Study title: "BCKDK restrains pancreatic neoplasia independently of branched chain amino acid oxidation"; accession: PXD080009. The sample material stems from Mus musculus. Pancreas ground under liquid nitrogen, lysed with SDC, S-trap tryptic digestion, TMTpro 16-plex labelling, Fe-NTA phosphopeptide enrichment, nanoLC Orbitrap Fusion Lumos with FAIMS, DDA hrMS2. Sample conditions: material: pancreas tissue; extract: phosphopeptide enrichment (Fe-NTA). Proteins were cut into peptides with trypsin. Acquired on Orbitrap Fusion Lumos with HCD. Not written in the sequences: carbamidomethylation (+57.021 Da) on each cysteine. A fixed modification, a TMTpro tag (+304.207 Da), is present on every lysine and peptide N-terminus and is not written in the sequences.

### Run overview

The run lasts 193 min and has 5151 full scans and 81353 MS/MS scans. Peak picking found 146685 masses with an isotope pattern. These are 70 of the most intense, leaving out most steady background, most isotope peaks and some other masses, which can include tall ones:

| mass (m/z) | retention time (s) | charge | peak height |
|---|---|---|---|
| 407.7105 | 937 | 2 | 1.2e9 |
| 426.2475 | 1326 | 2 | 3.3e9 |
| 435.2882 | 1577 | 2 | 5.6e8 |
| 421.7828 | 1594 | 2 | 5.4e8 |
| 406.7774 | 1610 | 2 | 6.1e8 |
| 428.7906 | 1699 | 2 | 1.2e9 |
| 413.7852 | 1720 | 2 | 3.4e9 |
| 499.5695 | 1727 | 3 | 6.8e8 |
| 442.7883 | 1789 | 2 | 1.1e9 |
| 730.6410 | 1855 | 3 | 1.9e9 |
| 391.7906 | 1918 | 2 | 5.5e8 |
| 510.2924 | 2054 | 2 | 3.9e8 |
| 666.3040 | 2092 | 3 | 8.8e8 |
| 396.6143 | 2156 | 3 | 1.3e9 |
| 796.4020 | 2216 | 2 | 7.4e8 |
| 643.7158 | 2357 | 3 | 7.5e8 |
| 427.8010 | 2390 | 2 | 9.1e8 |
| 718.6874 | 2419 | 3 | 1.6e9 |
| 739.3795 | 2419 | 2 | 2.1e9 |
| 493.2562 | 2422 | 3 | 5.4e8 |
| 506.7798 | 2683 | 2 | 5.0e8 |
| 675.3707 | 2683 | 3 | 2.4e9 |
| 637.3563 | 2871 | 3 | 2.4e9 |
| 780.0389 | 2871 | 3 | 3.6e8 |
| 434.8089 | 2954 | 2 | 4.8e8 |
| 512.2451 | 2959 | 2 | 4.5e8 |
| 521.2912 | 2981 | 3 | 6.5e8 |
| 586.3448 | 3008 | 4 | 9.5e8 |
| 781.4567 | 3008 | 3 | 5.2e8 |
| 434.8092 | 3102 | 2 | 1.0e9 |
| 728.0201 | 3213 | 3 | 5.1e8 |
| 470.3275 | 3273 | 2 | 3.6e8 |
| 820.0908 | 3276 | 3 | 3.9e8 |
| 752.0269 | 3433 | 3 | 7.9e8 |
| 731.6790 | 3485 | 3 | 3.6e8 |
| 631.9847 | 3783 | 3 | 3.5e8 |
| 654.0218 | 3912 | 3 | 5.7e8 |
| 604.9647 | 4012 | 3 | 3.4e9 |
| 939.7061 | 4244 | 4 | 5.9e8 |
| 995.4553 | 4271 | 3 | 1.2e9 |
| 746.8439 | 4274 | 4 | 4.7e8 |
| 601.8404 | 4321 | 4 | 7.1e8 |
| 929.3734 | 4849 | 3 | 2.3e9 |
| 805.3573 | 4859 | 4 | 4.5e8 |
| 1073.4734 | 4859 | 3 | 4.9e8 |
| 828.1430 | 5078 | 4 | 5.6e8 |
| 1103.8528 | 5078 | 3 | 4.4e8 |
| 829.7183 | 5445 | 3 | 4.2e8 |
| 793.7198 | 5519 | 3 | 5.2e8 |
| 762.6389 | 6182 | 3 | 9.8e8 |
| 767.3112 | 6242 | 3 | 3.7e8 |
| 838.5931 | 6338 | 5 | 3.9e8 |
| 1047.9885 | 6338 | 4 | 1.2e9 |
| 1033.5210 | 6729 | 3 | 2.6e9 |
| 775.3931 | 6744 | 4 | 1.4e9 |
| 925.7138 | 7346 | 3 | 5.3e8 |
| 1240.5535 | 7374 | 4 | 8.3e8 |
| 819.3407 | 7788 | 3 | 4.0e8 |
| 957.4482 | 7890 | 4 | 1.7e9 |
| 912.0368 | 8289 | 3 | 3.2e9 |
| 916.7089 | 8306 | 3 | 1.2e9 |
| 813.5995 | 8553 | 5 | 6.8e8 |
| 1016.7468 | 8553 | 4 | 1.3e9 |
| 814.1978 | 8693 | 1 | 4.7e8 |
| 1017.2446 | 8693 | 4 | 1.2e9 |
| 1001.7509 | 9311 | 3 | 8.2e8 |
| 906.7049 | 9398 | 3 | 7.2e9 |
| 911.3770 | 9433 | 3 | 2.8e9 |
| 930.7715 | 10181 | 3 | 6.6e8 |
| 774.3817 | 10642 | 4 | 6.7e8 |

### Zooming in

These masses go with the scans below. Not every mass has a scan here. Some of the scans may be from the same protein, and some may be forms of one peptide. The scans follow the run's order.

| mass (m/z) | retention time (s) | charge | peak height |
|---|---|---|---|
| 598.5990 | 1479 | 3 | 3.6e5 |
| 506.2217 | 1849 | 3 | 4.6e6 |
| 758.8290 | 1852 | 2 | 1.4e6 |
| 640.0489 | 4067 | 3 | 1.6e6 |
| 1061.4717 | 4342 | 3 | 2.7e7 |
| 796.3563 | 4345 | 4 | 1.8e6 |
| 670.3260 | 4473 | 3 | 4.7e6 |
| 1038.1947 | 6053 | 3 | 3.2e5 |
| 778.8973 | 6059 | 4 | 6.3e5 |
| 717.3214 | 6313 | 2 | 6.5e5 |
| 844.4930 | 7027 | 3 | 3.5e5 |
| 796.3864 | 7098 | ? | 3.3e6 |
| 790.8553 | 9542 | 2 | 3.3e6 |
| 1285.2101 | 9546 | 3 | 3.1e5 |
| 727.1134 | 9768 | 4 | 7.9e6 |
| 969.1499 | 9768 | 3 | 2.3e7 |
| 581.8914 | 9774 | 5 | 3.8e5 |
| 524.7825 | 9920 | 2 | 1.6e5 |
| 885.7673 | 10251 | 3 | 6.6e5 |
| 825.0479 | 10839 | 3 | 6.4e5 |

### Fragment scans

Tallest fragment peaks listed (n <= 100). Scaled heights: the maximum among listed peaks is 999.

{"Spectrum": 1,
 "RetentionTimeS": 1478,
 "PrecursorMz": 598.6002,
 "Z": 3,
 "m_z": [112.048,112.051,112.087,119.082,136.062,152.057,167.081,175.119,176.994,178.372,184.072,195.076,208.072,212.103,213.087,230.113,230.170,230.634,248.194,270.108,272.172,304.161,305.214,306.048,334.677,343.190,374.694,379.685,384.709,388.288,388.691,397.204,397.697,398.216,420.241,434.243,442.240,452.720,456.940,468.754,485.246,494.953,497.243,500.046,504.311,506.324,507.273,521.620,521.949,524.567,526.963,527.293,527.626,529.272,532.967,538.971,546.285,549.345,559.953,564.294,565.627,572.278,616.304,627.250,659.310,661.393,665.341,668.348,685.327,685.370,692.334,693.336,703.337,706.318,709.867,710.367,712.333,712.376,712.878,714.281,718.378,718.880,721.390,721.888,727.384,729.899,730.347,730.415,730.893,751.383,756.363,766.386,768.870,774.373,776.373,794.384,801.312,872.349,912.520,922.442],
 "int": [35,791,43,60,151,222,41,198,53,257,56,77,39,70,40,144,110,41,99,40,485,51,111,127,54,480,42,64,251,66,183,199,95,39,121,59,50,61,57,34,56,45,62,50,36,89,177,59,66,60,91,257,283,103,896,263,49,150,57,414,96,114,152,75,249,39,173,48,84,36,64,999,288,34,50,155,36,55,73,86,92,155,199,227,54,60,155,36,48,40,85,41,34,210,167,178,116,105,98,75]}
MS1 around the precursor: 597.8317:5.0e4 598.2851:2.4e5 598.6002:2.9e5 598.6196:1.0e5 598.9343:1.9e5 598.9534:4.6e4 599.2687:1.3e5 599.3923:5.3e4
Explained peaks: 175.119 is y1; 272.172 is y2; 627.250 is y5; 714.281 is y6; 801.312 is y7; 872.349 is y8; 420.241 is b1; 507.273 is b2; 564.294 is b3; 693.336 is b4; 794.384 is b5; 922.442 is b6; 442.240 is y4-H3PO4; 529.272 is y5-H3PO4; 616.304 is y6-H3PO4; 703.337 is y7-H3PO4; 774.373 is y8-H3PO4; 546.285 is b3-H2O; 776.373 is b5-H2O; 665.341 is a4; 766.386 is a5; 112.087 is imm(R-NH3); 305.214 is tag ion
Proposed sequence: DSGETQASSSTS[+79.9663]PR (95%)
From: Non-homologous end-joining factor 1 (Nhej1, Q3KNJ2)

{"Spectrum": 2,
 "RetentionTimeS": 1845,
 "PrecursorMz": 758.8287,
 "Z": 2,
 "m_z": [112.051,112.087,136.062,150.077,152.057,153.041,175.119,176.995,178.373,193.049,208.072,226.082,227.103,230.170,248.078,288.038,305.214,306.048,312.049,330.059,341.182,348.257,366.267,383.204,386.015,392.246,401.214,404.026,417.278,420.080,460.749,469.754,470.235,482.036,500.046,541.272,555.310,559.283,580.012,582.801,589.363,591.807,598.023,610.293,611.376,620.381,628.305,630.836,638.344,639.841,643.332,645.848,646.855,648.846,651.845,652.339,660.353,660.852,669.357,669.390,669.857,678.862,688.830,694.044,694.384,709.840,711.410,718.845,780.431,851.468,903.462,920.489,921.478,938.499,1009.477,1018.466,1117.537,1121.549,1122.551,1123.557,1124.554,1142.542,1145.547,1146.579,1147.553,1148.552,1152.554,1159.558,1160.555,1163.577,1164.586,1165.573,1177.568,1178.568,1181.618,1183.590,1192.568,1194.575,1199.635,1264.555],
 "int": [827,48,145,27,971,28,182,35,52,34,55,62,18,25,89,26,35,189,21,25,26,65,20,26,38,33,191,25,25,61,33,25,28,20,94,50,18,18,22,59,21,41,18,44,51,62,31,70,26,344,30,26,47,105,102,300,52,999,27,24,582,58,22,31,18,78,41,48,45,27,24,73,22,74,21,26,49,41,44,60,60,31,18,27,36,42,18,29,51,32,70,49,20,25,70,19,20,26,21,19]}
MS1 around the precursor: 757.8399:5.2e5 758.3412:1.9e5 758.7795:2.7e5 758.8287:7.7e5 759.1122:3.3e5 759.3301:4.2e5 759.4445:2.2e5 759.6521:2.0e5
Explained peaks: 175.119 is y1; 401.214 is y3; 392.246 is b1; 555.310 is b2; 711.410 is b3; 383.204 is y3-H2O; 470.235 is y4-H3PO4; 541.272 is y5-H3PO4; 694.384 is b3-NH3; 780.431 is b4-H3PO4; 851.468 is b5-H3PO4; 1018.466 is b6-H3PO4; 709.840 is precursor-H3PO4^2+; 112.087 is imm(R-NH3); 305.214 is tag ion
Proposed sequence: SYRS[+79.9663]AS[+79.9663]PER (90%)
From: Zinc finger protein 638 (Znf638, Q61464)

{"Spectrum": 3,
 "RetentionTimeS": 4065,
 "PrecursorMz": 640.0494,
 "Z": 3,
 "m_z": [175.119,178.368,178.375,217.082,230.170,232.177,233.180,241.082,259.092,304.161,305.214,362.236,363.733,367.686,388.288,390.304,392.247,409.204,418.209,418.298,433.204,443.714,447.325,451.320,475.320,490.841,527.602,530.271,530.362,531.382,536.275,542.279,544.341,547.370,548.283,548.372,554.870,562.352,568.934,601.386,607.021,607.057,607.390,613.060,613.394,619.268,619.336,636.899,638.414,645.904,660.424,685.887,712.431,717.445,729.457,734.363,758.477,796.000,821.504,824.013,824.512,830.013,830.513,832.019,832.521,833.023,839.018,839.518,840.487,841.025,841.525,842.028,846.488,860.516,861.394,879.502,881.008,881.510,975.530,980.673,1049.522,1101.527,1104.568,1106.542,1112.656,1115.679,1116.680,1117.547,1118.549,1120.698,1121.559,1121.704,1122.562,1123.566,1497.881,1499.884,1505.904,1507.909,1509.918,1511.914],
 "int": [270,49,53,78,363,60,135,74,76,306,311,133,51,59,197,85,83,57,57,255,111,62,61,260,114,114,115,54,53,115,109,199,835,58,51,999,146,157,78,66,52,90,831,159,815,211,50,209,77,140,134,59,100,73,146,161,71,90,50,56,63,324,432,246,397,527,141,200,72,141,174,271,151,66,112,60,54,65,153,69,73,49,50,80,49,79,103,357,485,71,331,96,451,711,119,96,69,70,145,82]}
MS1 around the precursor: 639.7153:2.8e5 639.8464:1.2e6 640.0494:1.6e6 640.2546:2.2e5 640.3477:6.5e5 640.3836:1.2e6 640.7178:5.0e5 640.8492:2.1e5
Explained peaks: 451.320 is y1; 548.372 is y2; 980.673 is y3; 490.841 is y3^2+; 554.870 is y4^2+; 362.236 is b1; 475.320 is b2; 685.887 is b7^2+; 530.362 is y2-H2O; 544.341 is b3-H3PO4; 712.431 is b5-H3PO4; 840.487 is b6-H3PO4; 636.899 is b7-H3PO4^2+; 447.325 is a2; 607.390 is precursor-H3PO4^3+; 729.457 is PAQK internal; 305.214 is tag ion
Proposed sequence: GLS[+79.9663]PAQKPK (99%)
From: Zinc finger protein 638 (Znf638, Q61464)
Probably co-isolated: LLEGEEER, charge 2, m/z 639.85; its peaks: 175.119 is y1; 304.161 is y2; 433.204 is y3; 531.382 is b2; 619.268 is y5; 660.424 is b3; 717.445 is b4; 846.488 is b5; 861.394 is y7; 975.530 is b6; 1104.568 is b7

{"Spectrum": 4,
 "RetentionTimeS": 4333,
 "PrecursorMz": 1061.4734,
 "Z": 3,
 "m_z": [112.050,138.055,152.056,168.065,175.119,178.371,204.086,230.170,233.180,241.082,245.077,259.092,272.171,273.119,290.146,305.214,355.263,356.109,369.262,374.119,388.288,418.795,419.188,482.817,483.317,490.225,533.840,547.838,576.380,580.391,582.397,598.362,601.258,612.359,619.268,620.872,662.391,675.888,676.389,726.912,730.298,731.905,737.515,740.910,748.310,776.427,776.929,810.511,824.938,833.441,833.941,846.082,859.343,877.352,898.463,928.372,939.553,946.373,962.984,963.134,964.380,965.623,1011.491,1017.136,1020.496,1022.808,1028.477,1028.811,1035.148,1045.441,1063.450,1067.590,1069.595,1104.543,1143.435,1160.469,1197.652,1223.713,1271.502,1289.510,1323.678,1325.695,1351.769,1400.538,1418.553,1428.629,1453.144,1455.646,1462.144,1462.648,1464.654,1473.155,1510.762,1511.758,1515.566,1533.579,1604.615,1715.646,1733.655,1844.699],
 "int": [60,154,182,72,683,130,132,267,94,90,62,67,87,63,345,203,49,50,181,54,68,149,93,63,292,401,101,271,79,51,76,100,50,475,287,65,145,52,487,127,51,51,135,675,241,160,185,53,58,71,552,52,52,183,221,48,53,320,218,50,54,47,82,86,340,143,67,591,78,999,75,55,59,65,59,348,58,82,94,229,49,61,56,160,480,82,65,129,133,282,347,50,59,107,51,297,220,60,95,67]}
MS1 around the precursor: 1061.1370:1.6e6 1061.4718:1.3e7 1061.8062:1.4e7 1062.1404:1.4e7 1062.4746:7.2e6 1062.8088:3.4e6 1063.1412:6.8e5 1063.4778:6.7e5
Explained peaks: 175.119 is y1; 290.146 is y2; 419.188 is y3; 490.225 is y4; 619.268 is y5; 748.310 is y6; 877.352 is y7; 737.515 is b1; 369.262 is b1^2+; 418.795 is b2^2+; 965.623 is b3; 483.317 is b3^2+; 547.838 is b4^2+; 1223.713 is b5; 612.359 is b5^2+; 1351.769 is b6; 676.389 is b6^2+; 740.910 is b7^2+; 776.427 is b8^2+; 833.941 is b9^2+; 898.463 is b10^2+; 962.984 is b11^2+; 1020.496 is b12^2+; 273.119 is y2-NH3; 601.258 is y5-H2O; 730.298 is y6-H2O; 859.343 is y7-H2O; 946.373 is y8-H3PO4; 1045.441 is y9-H3PO4; 1160.469 is y10-H3PO4; 1289.510 is y11-H3PO4; 1418.553 is y12-H3PO4; 1533.579 is y13-H3PO4; 1604.615 is y14-H3PO4; 1733.655 is y15-H3PO4; 731.905 is b7-H2O^2+; 824.938 is b9-H2O^2+; 1011.491 is b12-H2O^2+; 1104.543 is b14-H3PO4^2+; 1028.811 is precursor-H3PO4^3+; 241.082 is EE-H2O internal; 245.077 is DE internal; 259.092 is EE internal; 356.109 is DEE-H2O internal; 374.119 is DEE internal; 305.214 is tag ion; 776.929 is b8^2+ isotope
Proposed sequence: KVEEEQEADEEDVS[+79.9663]EEEAEDR (99%)
From: Thioredoxin-related transmembrane protein 1 (Tmx1, Q8VBT0)

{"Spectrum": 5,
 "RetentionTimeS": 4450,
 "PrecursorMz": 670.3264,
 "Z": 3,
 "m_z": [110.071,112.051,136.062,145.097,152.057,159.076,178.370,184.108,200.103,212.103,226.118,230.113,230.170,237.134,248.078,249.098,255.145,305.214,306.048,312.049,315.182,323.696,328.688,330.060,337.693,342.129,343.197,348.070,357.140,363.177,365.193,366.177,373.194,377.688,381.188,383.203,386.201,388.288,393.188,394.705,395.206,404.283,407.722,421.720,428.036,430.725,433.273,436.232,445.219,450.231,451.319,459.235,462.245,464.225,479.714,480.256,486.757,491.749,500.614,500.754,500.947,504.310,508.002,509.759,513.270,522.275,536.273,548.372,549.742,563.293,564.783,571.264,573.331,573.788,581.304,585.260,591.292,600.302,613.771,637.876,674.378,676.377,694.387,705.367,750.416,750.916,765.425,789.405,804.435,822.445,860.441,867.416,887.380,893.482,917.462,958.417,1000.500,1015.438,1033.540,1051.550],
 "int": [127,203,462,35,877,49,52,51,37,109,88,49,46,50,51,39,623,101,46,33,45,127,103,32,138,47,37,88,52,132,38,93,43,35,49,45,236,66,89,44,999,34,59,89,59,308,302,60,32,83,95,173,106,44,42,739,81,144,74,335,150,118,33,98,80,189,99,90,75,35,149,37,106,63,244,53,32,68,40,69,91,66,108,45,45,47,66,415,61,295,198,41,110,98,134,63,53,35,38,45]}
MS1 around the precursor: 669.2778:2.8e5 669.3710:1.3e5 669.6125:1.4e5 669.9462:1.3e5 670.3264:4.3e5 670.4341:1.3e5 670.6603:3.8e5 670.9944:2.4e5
Explained peaks: 255.145 is y2; 383.203 is y3; 480.256 is y4; 581.304 is y5; 694.387 is y6; 765.425 is y7; 822.445 is y8; 893.482 is y9; 1051.550 is y11; 433.273 is b1; 504.310 is b2; 887.380 is b5; 958.417 is b6; 1015.438 is b7; 237.134 is y2-H2O; 365.193 is y3-H2O; 366.177 is y3-NH3; 462.245 is y4-H2O; 563.293 is y5-H2O; 676.377 is y6-H2O; 804.435 is y8-H2O; 1033.540 is y11-H2O; 573.331 is b3-H3PO4; 674.378 is b4-H3PO4; 789.405 is b5-H3PO4; 860.441 is b6-H3PO4; 917.462 is b7-H3PO4; 200.103 is AGA internal; 212.103 is AGT-H2O internal; 230.113 is AGT internal; 343.197 is GALT internal; 363.177 is PQH internal; 464.225 is TPQH internal; 110.071 is imm(H); 305.214 is tag ion
Proposed sequence: QAS[+79.9663]TDAGTAGALTPQHV (90%); or QAST[+79.9663]DAGTAGALTPQHV (10%)
Same sequence; the site is what is uncertain.
From: Transcriptional coactivator YAP1 (Yap1, P46938)

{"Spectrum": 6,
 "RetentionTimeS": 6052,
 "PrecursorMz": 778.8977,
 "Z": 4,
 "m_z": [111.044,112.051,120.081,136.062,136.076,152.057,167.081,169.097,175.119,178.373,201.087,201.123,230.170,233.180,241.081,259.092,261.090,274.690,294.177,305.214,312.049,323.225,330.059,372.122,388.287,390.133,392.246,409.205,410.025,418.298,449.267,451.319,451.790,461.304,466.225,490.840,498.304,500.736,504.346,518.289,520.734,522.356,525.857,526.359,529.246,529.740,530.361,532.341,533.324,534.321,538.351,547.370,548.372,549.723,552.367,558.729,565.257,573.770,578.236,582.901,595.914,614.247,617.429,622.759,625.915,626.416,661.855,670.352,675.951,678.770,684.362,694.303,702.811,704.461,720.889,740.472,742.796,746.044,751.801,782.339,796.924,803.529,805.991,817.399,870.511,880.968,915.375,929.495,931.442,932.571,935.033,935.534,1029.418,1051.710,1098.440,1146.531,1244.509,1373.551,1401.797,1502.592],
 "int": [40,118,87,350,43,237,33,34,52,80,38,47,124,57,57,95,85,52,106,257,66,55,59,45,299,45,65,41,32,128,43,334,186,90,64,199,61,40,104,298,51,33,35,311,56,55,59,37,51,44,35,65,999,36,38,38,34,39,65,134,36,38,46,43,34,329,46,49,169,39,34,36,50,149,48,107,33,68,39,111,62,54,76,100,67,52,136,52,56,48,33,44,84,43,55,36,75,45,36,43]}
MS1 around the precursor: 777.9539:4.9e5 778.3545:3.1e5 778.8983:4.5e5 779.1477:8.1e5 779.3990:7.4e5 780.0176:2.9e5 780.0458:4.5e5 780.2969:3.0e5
Explained peaks: 451.319 is y1; 548.372 is y2; 274.690 is y2^2+; 490.840 is y3^2+; 1051.710 is y4; 526.359 is y4^2+; 582.901 is y5^2+; 626.416 is y6^2+; 675.951 is y7^2+; 740.472 is y8^2+; 805.991 is y9^2+; 870.511 is y10^2+; 935.033 is y11^2+; 392.246 is b1; 449.267 is b2; 915.375 is b6; 1029.418 is b7; 1244.509 is b10; 1373.551 is b11; 1502.592 is b12; 530.361 is y2-H2O; 518.289 is b3-H3PO4; 782.339 is b5-H2O; 817.399 is b6-H3PO4; 931.442 is b7-H3PO4; 1098.440 is b8-H2O; 1146.531 is b10-H3PO4; 201.087 is AE internal; 201.123 is SL internal; 241.081 is EE-H2O internal; 259.092 is EE internal; 261.090 is EM internal; 372.122 is EEM-H2O internal; 390.133 is EEM internal; 504.346 is AK internal; 617.429 is LAK internal; 704.461 is SLAK internal; 305.214 is tag ion; 935.534 is y11^2+ isotope
Proposed sequence: SGS[+79.9663]PSDNSGAEEMEVSLAKPK (98%)
From: RAC-alpha serine/threonine-protein kinase (Akt1, P31750)

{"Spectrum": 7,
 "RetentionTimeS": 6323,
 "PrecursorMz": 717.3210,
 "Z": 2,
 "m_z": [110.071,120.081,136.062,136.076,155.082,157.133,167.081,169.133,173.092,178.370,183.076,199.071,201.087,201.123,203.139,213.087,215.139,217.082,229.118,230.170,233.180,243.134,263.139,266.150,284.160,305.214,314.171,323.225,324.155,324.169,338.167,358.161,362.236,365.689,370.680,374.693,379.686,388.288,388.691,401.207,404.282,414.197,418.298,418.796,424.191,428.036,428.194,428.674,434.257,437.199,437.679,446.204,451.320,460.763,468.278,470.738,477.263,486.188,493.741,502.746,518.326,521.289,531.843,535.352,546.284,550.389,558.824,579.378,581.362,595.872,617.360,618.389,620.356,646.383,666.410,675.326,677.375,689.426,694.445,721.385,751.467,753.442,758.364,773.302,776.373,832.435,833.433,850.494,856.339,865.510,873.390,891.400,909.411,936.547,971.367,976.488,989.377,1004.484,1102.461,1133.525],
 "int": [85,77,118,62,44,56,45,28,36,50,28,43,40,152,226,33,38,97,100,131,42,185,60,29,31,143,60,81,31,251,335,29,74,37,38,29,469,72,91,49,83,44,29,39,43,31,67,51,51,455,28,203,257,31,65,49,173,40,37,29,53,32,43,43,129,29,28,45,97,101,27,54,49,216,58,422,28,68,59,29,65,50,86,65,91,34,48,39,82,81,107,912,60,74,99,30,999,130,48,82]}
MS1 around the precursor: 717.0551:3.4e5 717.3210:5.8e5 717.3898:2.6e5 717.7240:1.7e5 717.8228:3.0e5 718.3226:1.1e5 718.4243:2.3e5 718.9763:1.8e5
Explained peaks: 203.139 is y2; 362.236 is b1; 477.263 is b2; 773.302 is b4; 989.377 is b6; 1102.461 is b7; 314.171 is y3-H2O; 546.284 is b3-H3PO4; 675.326 is b4-H3PO4; 776.373 is b5-H3PO4; 856.339 is b5-H2O; 891.400 is b6-H3PO4; 971.367 is b6-H2O; 1004.484 is b7-H3PO4; 1133.525 is b8-H3PO4; 358.161 is DLE internal; 305.214 is tag ion
Proposed sequence: GDS[+79.9663]ETDLEAL (99%)
From: Transcriptional coactivator YAP1 (Yap1, P46938)

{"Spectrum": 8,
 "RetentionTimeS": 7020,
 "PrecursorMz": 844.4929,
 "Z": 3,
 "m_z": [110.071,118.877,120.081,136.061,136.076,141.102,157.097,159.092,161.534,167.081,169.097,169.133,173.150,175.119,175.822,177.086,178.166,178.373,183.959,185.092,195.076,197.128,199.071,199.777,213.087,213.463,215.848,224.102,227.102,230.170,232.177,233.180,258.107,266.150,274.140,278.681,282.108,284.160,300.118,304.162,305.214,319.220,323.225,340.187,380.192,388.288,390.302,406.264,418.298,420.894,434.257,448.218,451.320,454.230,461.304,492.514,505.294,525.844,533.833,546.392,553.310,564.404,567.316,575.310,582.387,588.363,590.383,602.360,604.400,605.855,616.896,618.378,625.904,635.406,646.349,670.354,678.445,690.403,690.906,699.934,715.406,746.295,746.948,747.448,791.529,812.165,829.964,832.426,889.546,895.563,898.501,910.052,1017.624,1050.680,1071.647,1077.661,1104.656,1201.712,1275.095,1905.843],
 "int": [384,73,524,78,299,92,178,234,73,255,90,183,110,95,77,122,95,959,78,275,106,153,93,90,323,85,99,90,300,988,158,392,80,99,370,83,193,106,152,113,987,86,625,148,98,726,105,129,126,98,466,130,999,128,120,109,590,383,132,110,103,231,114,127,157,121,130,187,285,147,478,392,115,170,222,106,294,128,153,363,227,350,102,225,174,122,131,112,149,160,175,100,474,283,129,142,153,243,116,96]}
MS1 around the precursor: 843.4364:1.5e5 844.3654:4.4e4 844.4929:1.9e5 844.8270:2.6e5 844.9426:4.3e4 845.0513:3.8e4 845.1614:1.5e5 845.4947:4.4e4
Explained peaks: 451.320 is y1; 564.404 is y2; 678.445 is y3; 791.529 is y4; 1017.624 is y6; 1104.656 is y7; 1201.712 is y8; 434.257 is b1; 505.294 is b2; 618.378 is b3; 1050.680 is b4; 525.844 is b4^2+; 582.387 is b5^2+; 546.392 is y2-H2O; 616.896 is b6-H3PO4^2+; 406.264 is a1; 590.383 is a3; 340.187 is PEL internal; 454.230 is PELN internal; 567.316 is PELNL internal; 305.214 is tag ion
Proposed sequence: EALKIS[+79.9663]PSPELNLK (99%)
From: Zinc finger protein 638 (Znf638, Q61464)

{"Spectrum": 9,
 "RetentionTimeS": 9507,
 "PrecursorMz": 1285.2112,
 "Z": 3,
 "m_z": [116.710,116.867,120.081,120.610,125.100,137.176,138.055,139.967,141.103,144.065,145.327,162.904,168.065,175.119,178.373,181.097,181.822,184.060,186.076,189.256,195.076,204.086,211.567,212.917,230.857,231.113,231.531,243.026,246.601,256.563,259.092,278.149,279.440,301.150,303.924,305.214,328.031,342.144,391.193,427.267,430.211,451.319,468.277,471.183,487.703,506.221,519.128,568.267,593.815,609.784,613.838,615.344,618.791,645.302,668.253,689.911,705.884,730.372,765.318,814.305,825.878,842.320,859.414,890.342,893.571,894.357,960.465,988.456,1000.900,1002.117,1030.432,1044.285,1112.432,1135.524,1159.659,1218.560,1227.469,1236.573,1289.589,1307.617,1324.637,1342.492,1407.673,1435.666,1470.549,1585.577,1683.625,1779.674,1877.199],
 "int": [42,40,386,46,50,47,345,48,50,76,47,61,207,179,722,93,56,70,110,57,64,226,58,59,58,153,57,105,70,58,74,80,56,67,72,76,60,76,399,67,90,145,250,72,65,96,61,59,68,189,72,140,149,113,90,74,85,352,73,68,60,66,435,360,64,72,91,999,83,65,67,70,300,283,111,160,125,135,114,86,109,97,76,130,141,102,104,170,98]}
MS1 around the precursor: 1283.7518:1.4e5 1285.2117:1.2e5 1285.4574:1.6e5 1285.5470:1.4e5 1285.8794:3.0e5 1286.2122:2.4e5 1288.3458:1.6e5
Explained peaks: 175.119 is y1; 391.193 is y3; 506.221 is y4; 765.318 is y6; 894.357 is y7; 1112.432 is y9; 1227.469 is y10; 1342.492 is y11; 1470.549 is y12; 1585.577 is y13; 1779.674 is y15; 890.342 is y15^2+; 468.277 is b1; 615.344 is b2; 730.372 is b3; 859.414 is b4; 988.456 is b5; 1135.524 is b6; 1236.573 is b7; 1307.617 is b8; 1435.666 is b9; 1218.560 is b7-H2O; 1289.589 is b8-H2O; 960.465 is a5; 1407.673 is a9; 259.092 is EE internal; 301.150 is TAQ internal; 668.253 is PPDQDD internal; 120.081 is imm(F); 305.214 is tag ion
Proposed sequence: YFDEEFTAQMITIT[+79.9663]PPDQDDSMECVDSER (65%); or YFDEEFTAQMIT[+79.9663]ITPPDQDDSMECVDSER (35%)
Same sequence; the site is what is uncertain.
From: RAC-alpha serine/threonine-protein kinase (Akt1, P31750)

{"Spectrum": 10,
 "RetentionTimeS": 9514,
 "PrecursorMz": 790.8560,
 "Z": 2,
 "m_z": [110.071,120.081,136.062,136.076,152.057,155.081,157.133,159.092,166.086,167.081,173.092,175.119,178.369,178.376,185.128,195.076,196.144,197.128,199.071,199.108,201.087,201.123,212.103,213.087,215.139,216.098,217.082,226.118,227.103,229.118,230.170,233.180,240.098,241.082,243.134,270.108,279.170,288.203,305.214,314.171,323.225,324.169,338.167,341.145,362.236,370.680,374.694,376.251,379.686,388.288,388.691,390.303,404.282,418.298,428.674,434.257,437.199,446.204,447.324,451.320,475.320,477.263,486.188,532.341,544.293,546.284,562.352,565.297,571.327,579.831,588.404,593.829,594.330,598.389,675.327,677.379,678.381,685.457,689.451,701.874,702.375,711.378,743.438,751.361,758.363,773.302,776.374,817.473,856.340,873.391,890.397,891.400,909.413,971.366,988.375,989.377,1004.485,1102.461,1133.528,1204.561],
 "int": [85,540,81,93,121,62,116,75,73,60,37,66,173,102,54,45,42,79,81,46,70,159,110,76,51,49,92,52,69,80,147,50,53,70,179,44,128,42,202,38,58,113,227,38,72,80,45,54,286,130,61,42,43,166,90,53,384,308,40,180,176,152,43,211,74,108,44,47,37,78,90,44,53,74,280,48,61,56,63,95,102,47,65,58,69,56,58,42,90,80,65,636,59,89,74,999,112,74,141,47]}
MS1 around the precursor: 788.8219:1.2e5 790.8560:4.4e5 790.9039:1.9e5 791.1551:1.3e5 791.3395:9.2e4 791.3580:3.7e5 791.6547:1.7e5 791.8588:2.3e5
Relative to scan 7, the neutral mass is about 147.07 Da heavier. Recurring here: that scan's b1, b2, b4, b6 and b7.
Explained peaks: 166.086 is y1; 279.170 is y2; 362.236 is b1; 477.263 is b2; 773.302 is b4; 989.377 is b6; 1102.461 is b7; 546.284 is b3-H3PO4; 675.327 is b4-H3PO4; 776.374 is b5-H3PO4; 856.340 is b5-H2O; 891.400 is b6-H3PO4; 971.366 is b6-H2O; 1004.485 is b7-H3PO4; 1133.528 is b8-H3PO4; 1204.561 is b9-H3PO4; 314.171 is LEA internal; 120.081 is imm(F); 305.214 is tag ion
Proposed sequence: GDS[+79.9663]ETDLEALF (99%)
From: Transcriptional coactivator YAP1 (Yap1, P46938)

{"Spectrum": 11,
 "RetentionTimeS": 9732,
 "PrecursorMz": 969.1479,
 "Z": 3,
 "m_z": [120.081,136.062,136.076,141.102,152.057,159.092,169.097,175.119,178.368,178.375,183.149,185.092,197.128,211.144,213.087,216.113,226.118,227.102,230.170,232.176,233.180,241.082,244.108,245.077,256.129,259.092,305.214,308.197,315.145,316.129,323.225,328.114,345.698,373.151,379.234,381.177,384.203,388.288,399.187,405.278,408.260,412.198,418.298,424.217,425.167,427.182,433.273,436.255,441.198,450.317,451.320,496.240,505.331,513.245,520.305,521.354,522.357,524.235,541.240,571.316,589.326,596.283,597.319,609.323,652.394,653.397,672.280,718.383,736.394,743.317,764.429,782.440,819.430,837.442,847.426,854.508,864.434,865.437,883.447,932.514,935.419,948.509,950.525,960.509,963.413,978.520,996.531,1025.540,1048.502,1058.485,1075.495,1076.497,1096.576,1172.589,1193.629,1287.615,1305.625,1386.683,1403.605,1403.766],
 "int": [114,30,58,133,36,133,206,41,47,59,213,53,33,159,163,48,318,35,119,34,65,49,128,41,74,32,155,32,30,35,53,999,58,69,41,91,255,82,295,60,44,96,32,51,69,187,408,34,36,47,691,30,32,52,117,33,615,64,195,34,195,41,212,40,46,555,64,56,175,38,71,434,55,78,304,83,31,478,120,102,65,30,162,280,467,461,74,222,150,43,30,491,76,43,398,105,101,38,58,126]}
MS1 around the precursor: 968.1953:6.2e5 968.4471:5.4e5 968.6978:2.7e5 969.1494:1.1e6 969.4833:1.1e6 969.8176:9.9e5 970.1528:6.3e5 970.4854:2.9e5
Explained peaks: 451.320 is y1; 522.357 is y2; 653.397 is y3; 782.440 is y4; 1025.540 is y6; 1096.576 is y7; 1193.629 is y8; 597.319 is y8^2+; 1403.766 is y10; 433.273 is b1; 520.305 is b2; 963.413 is b5; 1076.497 is b6; 1403.605 is b9; 505.331 is y2-NH3; 764.429 is y4-H2O; 589.326 is b3-H3PO4; 736.394 is b4-H3PO4; 865.437 is b5-H3PO4; 978.520 is b6-H3PO4; 1058.485 is b6-H2O; 1305.625 is b9-H3PO4; 405.278 is a1; 935.419 is a5; 1048.502 is a6; 141.102 is PA-CO internal; 169.097 is PA internal; 183.149 is IP-CO internal; 185.092 is PD-CO internal; 197.128 is VP internal; 211.144 is IP internal; 213.087 is PD internal; 216.113 is GW-CO internal; 226.118 is PAG internal; 244.108 is GW internal; 308.197 is PLP internal; 315.145 is AGW internal; 316.129 is WE internal; 328.114 is PDD internal; 373.151 is GWE internal; 379.234 is PLPA internal; 412.198 is PAGW internal; 427.182 is PDDV internal; 436.255 is PLPAG internal; 441.198 is IPDD internal; 524.235 is PDDVP internal; 541.240 is PAGWE internal; 672.280 is PAGWEM internal; 120.081 is imm(F); 159.092 is imm(W); 305.214 is tag ion
Proposed sequence: QSS[+79.9663]FEIPDDVPLPAGWEMAK (98%)
From: Transcriptional coactivator YAP1 (Yap1, P46938)

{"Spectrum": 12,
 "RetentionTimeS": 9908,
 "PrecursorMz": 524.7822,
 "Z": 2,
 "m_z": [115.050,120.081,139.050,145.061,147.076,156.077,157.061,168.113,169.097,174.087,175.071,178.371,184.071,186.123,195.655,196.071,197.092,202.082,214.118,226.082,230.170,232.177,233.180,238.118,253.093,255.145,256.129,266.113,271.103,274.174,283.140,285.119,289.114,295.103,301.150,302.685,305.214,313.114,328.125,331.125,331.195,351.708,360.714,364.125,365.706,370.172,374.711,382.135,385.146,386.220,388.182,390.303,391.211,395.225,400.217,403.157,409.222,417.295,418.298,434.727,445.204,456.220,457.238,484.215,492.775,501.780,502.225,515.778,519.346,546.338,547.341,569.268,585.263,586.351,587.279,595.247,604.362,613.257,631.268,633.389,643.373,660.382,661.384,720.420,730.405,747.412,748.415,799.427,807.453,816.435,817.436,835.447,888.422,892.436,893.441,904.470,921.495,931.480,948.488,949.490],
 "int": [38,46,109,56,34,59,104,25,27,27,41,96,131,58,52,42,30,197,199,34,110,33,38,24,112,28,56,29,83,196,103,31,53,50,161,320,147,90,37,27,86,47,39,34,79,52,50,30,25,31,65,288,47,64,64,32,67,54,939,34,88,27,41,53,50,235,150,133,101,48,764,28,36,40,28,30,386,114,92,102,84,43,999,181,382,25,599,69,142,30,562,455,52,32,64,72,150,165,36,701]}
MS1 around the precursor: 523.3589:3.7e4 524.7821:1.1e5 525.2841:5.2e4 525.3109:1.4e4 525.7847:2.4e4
Explained peaks: 147.076 is y1; 445.204 is y4; 502.225 is y5; 631.268 is y6; 418.298 is b1; 547.341 is b2; 604.362 is b3; 484.215 is y5-H2O; 613.257 is y6-H2O; 586.351 is b3-H2O; 390.303 is a1; 519.346 is a2; 515.778 is precursor-H2O^2+; 305.214 is tag ion
Proposed sequence: LEGNSPQ (80%)
From: Ras-related protein Rab-8A (Rab8a, P55258), if the peptide is right

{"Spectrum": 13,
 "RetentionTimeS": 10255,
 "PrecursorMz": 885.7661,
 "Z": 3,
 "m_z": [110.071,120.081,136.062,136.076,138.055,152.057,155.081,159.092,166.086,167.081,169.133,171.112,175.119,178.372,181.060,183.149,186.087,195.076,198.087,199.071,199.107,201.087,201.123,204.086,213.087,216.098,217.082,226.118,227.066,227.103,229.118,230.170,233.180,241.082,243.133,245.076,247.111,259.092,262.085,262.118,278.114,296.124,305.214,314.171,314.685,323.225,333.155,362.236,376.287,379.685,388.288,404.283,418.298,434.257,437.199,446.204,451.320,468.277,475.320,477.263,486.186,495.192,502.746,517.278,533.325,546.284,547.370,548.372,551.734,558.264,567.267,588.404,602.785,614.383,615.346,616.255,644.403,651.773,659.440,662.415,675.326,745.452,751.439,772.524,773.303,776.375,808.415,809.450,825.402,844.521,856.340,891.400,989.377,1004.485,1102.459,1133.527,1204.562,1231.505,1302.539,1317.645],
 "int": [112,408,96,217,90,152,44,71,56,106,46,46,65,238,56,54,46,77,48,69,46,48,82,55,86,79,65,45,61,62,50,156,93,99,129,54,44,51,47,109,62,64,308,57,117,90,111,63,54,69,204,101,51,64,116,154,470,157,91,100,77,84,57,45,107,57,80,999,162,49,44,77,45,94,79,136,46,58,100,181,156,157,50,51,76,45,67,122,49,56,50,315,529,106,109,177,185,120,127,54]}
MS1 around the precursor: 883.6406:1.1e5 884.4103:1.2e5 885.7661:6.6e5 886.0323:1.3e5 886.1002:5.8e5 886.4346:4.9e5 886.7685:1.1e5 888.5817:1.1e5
Relative to scan 10, this peptide measures about 1074.58 Da heavier. The peaks in common include scan 10's b1, b2, b4, b6 and b7.
Explained peaks: 451.320 is y1; 548.372 is y2; 662.415 is y3; 809.450 is y4; 362.236 is b1; 477.263 is b2; 773.303 is b4; 989.377 is b6; 1102.459 is b7; 1231.505 is b8; 1302.539 is b9; 644.403 is y3-H2O; 745.452 is y4-CH4SO; 844.521 is y5-CH4SO; 546.284 is b3-H3PO4; 675.326 is b4-H3PO4; 776.375 is b5-H3PO4; 856.340 is b5-H2O; 891.400 is b6-H3PO4; 1004.485 is b7-H3PO4; 1133.527 is b8-H3PO4; 1204.562 is b9-H3PO4; 1317.645 is b10-H3PO4; 171.112 is AV internal; 186.087 is NA internal; 199.071 is TD-H2O internal; 201.087 is EA internal; 201.123 is DL-CO internal; 217.082 is TD internal; 229.118 is DL internal; 243.133 is LE internal; 247.111 is VM[+15.9949] internal; 262.085 is M[+15.9949]N internal; 262.118 is FN internal; 314.171 is LEA internal; 333.155 is FNA internal; 120.081 is imm(F); 305.214 is tag ion
Proposed sequence: GDS[+79.9663]ETDLEALFNAVM[+15.9949]NPK (99%)
From: Transcriptional coactivator YAP1 (Yap1, P46938)

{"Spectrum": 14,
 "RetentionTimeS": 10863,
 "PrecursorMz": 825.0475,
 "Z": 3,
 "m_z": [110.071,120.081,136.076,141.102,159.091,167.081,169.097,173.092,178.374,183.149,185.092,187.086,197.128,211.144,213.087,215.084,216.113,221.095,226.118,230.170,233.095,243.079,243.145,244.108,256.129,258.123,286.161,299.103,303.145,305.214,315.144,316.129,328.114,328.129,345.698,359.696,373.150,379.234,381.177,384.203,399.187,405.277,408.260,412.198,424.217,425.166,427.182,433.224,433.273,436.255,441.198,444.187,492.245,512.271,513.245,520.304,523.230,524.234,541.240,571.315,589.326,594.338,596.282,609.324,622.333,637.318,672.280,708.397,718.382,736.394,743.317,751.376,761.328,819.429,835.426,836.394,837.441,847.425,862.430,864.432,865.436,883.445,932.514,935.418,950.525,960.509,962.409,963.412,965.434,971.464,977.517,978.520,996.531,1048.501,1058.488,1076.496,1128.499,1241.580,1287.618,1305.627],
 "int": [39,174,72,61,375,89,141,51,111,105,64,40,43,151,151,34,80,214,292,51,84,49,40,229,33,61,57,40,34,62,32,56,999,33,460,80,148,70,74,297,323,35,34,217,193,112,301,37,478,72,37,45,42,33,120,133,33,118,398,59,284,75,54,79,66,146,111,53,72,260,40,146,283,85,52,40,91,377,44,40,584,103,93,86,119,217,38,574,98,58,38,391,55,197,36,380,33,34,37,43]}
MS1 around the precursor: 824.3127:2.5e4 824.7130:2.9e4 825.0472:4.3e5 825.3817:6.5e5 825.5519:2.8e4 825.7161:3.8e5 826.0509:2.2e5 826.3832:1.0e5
Compared with scan 11, the neutral mass is about 432.30 Da lighter. Recurring here: scan 11's b1, b2, b5 and b6. Shifted by that mass: that scan's y3 to 221.095 (y2 here), y8 to 761.328 (y7 here), y10 to 971.464 (y9 here).
Explained peaks: 221.095 is y2; 761.328 is y7; 971.464 is y9; 596.282 is y16^3+; 433.273 is b1; 520.304 is b2; 963.412 is b5; 1076.496 is b6; 743.317 is y7-H2O; 589.326 is b3-H3PO4; 736.394 is b4-H3PO4; 865.436 is b5-H3PO4; 978.520 is b6-H3PO4; 1058.488 is b6-H2O; 1305.627 is b9-H3PO4; 405.277 is a1; 935.418 is a5; 1048.501 is a6; 226.118 is PAG internal; 315.144 is AGW internal; 328.114 is PDD internal; 373.150 is GWE internal; 379.234 is PLPA internal; 412.198 is PAGW internal; 427.182 is PDDV internal; 436.255 is PLPAG internal; 441.198 is IPDD internal; 444.187 is AGWE internal; 524.234 is PDDVP internal; 541.240 is PAGWE internal; 622.333 is PLPAGW internal; 637.318 is PDDVPL internal; 672.280 is PAGWEM internal; 120.081 is imm(F); 159.091 is imm(W); 305.214 is tag ion
Proposed sequence: QSS[+79.9663]FEIPDDVPLPAGWEMA (98%)
From: Transcriptional coactivator YAP1 (Yap1, P46938)

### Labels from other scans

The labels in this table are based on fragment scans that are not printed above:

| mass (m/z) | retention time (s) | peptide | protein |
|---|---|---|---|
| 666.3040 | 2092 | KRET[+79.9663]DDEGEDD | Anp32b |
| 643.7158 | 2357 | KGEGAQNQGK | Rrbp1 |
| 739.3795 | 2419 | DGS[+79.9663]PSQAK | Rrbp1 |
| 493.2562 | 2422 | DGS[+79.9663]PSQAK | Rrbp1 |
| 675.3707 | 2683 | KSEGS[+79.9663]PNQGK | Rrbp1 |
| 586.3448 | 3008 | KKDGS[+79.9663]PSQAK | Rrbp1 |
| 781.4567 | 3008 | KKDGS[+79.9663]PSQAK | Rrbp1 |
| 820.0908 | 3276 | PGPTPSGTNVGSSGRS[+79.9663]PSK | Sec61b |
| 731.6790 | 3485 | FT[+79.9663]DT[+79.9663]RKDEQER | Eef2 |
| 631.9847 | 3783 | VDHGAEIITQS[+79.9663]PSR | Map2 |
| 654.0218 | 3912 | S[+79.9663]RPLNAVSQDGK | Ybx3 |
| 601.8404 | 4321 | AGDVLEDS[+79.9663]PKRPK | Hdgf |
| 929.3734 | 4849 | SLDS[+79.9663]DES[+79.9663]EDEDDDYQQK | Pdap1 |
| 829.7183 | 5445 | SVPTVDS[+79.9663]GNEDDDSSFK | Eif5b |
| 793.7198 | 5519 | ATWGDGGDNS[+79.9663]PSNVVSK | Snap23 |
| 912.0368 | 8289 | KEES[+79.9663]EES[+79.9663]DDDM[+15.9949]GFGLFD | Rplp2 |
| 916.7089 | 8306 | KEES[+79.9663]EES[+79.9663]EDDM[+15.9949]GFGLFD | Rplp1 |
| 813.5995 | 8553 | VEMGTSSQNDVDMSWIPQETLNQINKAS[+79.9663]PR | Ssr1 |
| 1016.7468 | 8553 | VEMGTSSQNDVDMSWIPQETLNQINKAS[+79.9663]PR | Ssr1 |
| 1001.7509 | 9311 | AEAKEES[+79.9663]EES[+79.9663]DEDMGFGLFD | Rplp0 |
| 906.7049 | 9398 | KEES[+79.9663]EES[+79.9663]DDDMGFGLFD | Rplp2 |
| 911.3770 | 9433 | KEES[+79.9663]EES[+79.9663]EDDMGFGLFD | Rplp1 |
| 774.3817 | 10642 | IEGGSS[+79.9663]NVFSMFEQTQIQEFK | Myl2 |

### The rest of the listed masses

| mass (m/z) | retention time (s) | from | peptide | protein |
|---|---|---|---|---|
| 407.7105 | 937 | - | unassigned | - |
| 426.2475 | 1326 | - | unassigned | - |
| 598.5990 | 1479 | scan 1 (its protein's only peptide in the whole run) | DSGETQASSSTS[+79.9663]PR | Nhej1 (rests on one peptide) |
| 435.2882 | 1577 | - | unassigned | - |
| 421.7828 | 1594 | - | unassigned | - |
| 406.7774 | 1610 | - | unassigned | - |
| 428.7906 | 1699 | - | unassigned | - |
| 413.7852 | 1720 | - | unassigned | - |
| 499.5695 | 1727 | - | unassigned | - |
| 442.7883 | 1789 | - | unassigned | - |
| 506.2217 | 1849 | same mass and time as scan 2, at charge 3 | SYRS[+79.9663]AS[+79.9663]PER | Znf638 |
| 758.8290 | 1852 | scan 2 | SYRS[+79.9663]AS[+79.9663]PER | Znf638 |
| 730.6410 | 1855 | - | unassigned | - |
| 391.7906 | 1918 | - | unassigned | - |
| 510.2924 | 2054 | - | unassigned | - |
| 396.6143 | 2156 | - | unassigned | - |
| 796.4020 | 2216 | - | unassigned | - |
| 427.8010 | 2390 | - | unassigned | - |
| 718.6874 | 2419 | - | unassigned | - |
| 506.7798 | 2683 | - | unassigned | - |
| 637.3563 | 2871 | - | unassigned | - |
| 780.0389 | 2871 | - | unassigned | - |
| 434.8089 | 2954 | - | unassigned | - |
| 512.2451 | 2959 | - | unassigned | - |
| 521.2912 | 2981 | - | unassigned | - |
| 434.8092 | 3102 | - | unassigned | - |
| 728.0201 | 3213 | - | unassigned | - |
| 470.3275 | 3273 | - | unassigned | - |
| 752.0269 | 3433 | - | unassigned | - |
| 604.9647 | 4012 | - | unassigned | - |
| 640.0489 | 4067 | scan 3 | GLS[+79.9663]PAQKPK | Znf638 |
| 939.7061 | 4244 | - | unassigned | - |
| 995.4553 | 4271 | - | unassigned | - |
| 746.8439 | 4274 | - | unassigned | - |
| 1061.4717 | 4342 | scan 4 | KVEEEQEADEEDVS[+79.9663]EEEAEDR | Tmx1 |
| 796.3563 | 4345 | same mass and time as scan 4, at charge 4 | KVEEEQEADEEDVS[+79.9663]EEEAEDR | Tmx1 |
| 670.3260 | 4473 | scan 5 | QAS[+79.9663]TDAGTAGALTPQHV (site uncertain) | Yap1 |
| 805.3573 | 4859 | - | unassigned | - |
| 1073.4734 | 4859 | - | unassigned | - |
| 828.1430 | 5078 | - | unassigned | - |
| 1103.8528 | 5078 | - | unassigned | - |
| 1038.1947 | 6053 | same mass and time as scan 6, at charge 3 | SGS[+79.9663]PSDNSGAEEMEVSLAKPK | Akt1 |
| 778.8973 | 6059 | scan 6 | SGS[+79.9663]PSDNSGAEEMEVSLAKPK | Akt1 |
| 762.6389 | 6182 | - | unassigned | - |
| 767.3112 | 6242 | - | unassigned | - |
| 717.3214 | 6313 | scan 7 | GDS[+79.9663]ETDLEAL | Yap1 |
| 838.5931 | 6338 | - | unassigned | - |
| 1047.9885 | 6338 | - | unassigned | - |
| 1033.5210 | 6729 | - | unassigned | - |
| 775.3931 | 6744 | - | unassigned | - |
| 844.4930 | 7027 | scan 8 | EALKIS[+79.9663]PSPELNLK | Znf638 |
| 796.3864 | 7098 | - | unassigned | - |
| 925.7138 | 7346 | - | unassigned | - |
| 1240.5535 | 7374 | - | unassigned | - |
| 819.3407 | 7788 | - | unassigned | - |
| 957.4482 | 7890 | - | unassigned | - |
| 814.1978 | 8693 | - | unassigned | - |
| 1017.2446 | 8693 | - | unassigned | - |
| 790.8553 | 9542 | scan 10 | GDS[+79.9663]ETDLEALF | Yap1 |
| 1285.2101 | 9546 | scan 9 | YFDEEFTAQMITIT[+79.9663]PPDQDDSMECVDSER (site uncertain) | Akt1 |
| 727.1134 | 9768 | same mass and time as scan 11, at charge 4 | QSS[+79.9663]FEIPDDVPLPAGWEMAK | Yap1 |
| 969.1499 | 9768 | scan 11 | QSS[+79.9663]FEIPDDVPLPAGWEMAK | Yap1 |
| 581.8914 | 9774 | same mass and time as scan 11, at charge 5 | QSS[+79.9663]FEIPDDVPLPAGWEMAK | Yap1 |
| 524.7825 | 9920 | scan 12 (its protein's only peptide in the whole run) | LEGNSPQ (uncertain) | Rab8a, if the peptide is right (rests on one peptide) |
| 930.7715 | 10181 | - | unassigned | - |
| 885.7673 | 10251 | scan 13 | GDS[+79.9663]ETDLEALFNAVM[+15.9949]NPK | Yap1 |
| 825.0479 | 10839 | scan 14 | QSS[+79.9663]FEIPDDVPLPAGWEMA | Yap1 |

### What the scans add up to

- Scans 2, 3 and 8: 3 peptides of Zinc finger protein 638 (Znf638, Q61464). These scans cover residues 557-565, 604-612 and 1564-1577 of its 1960 residues.
- Scans 5, 7, 10, 11, 13 and 14: 6 peptides of Transcriptional coactivator YAP1 (Yap1, P46938). These scans cover residues 44-61, 92-108 and 147-166 of its 488 residues.
- Scans 6 and 9: 2 peptides of RAC-alpha serine/threonine-protein kinase (Akt1, P31750). These scans cover residues 122-142 and 437-465 of its 480 residues.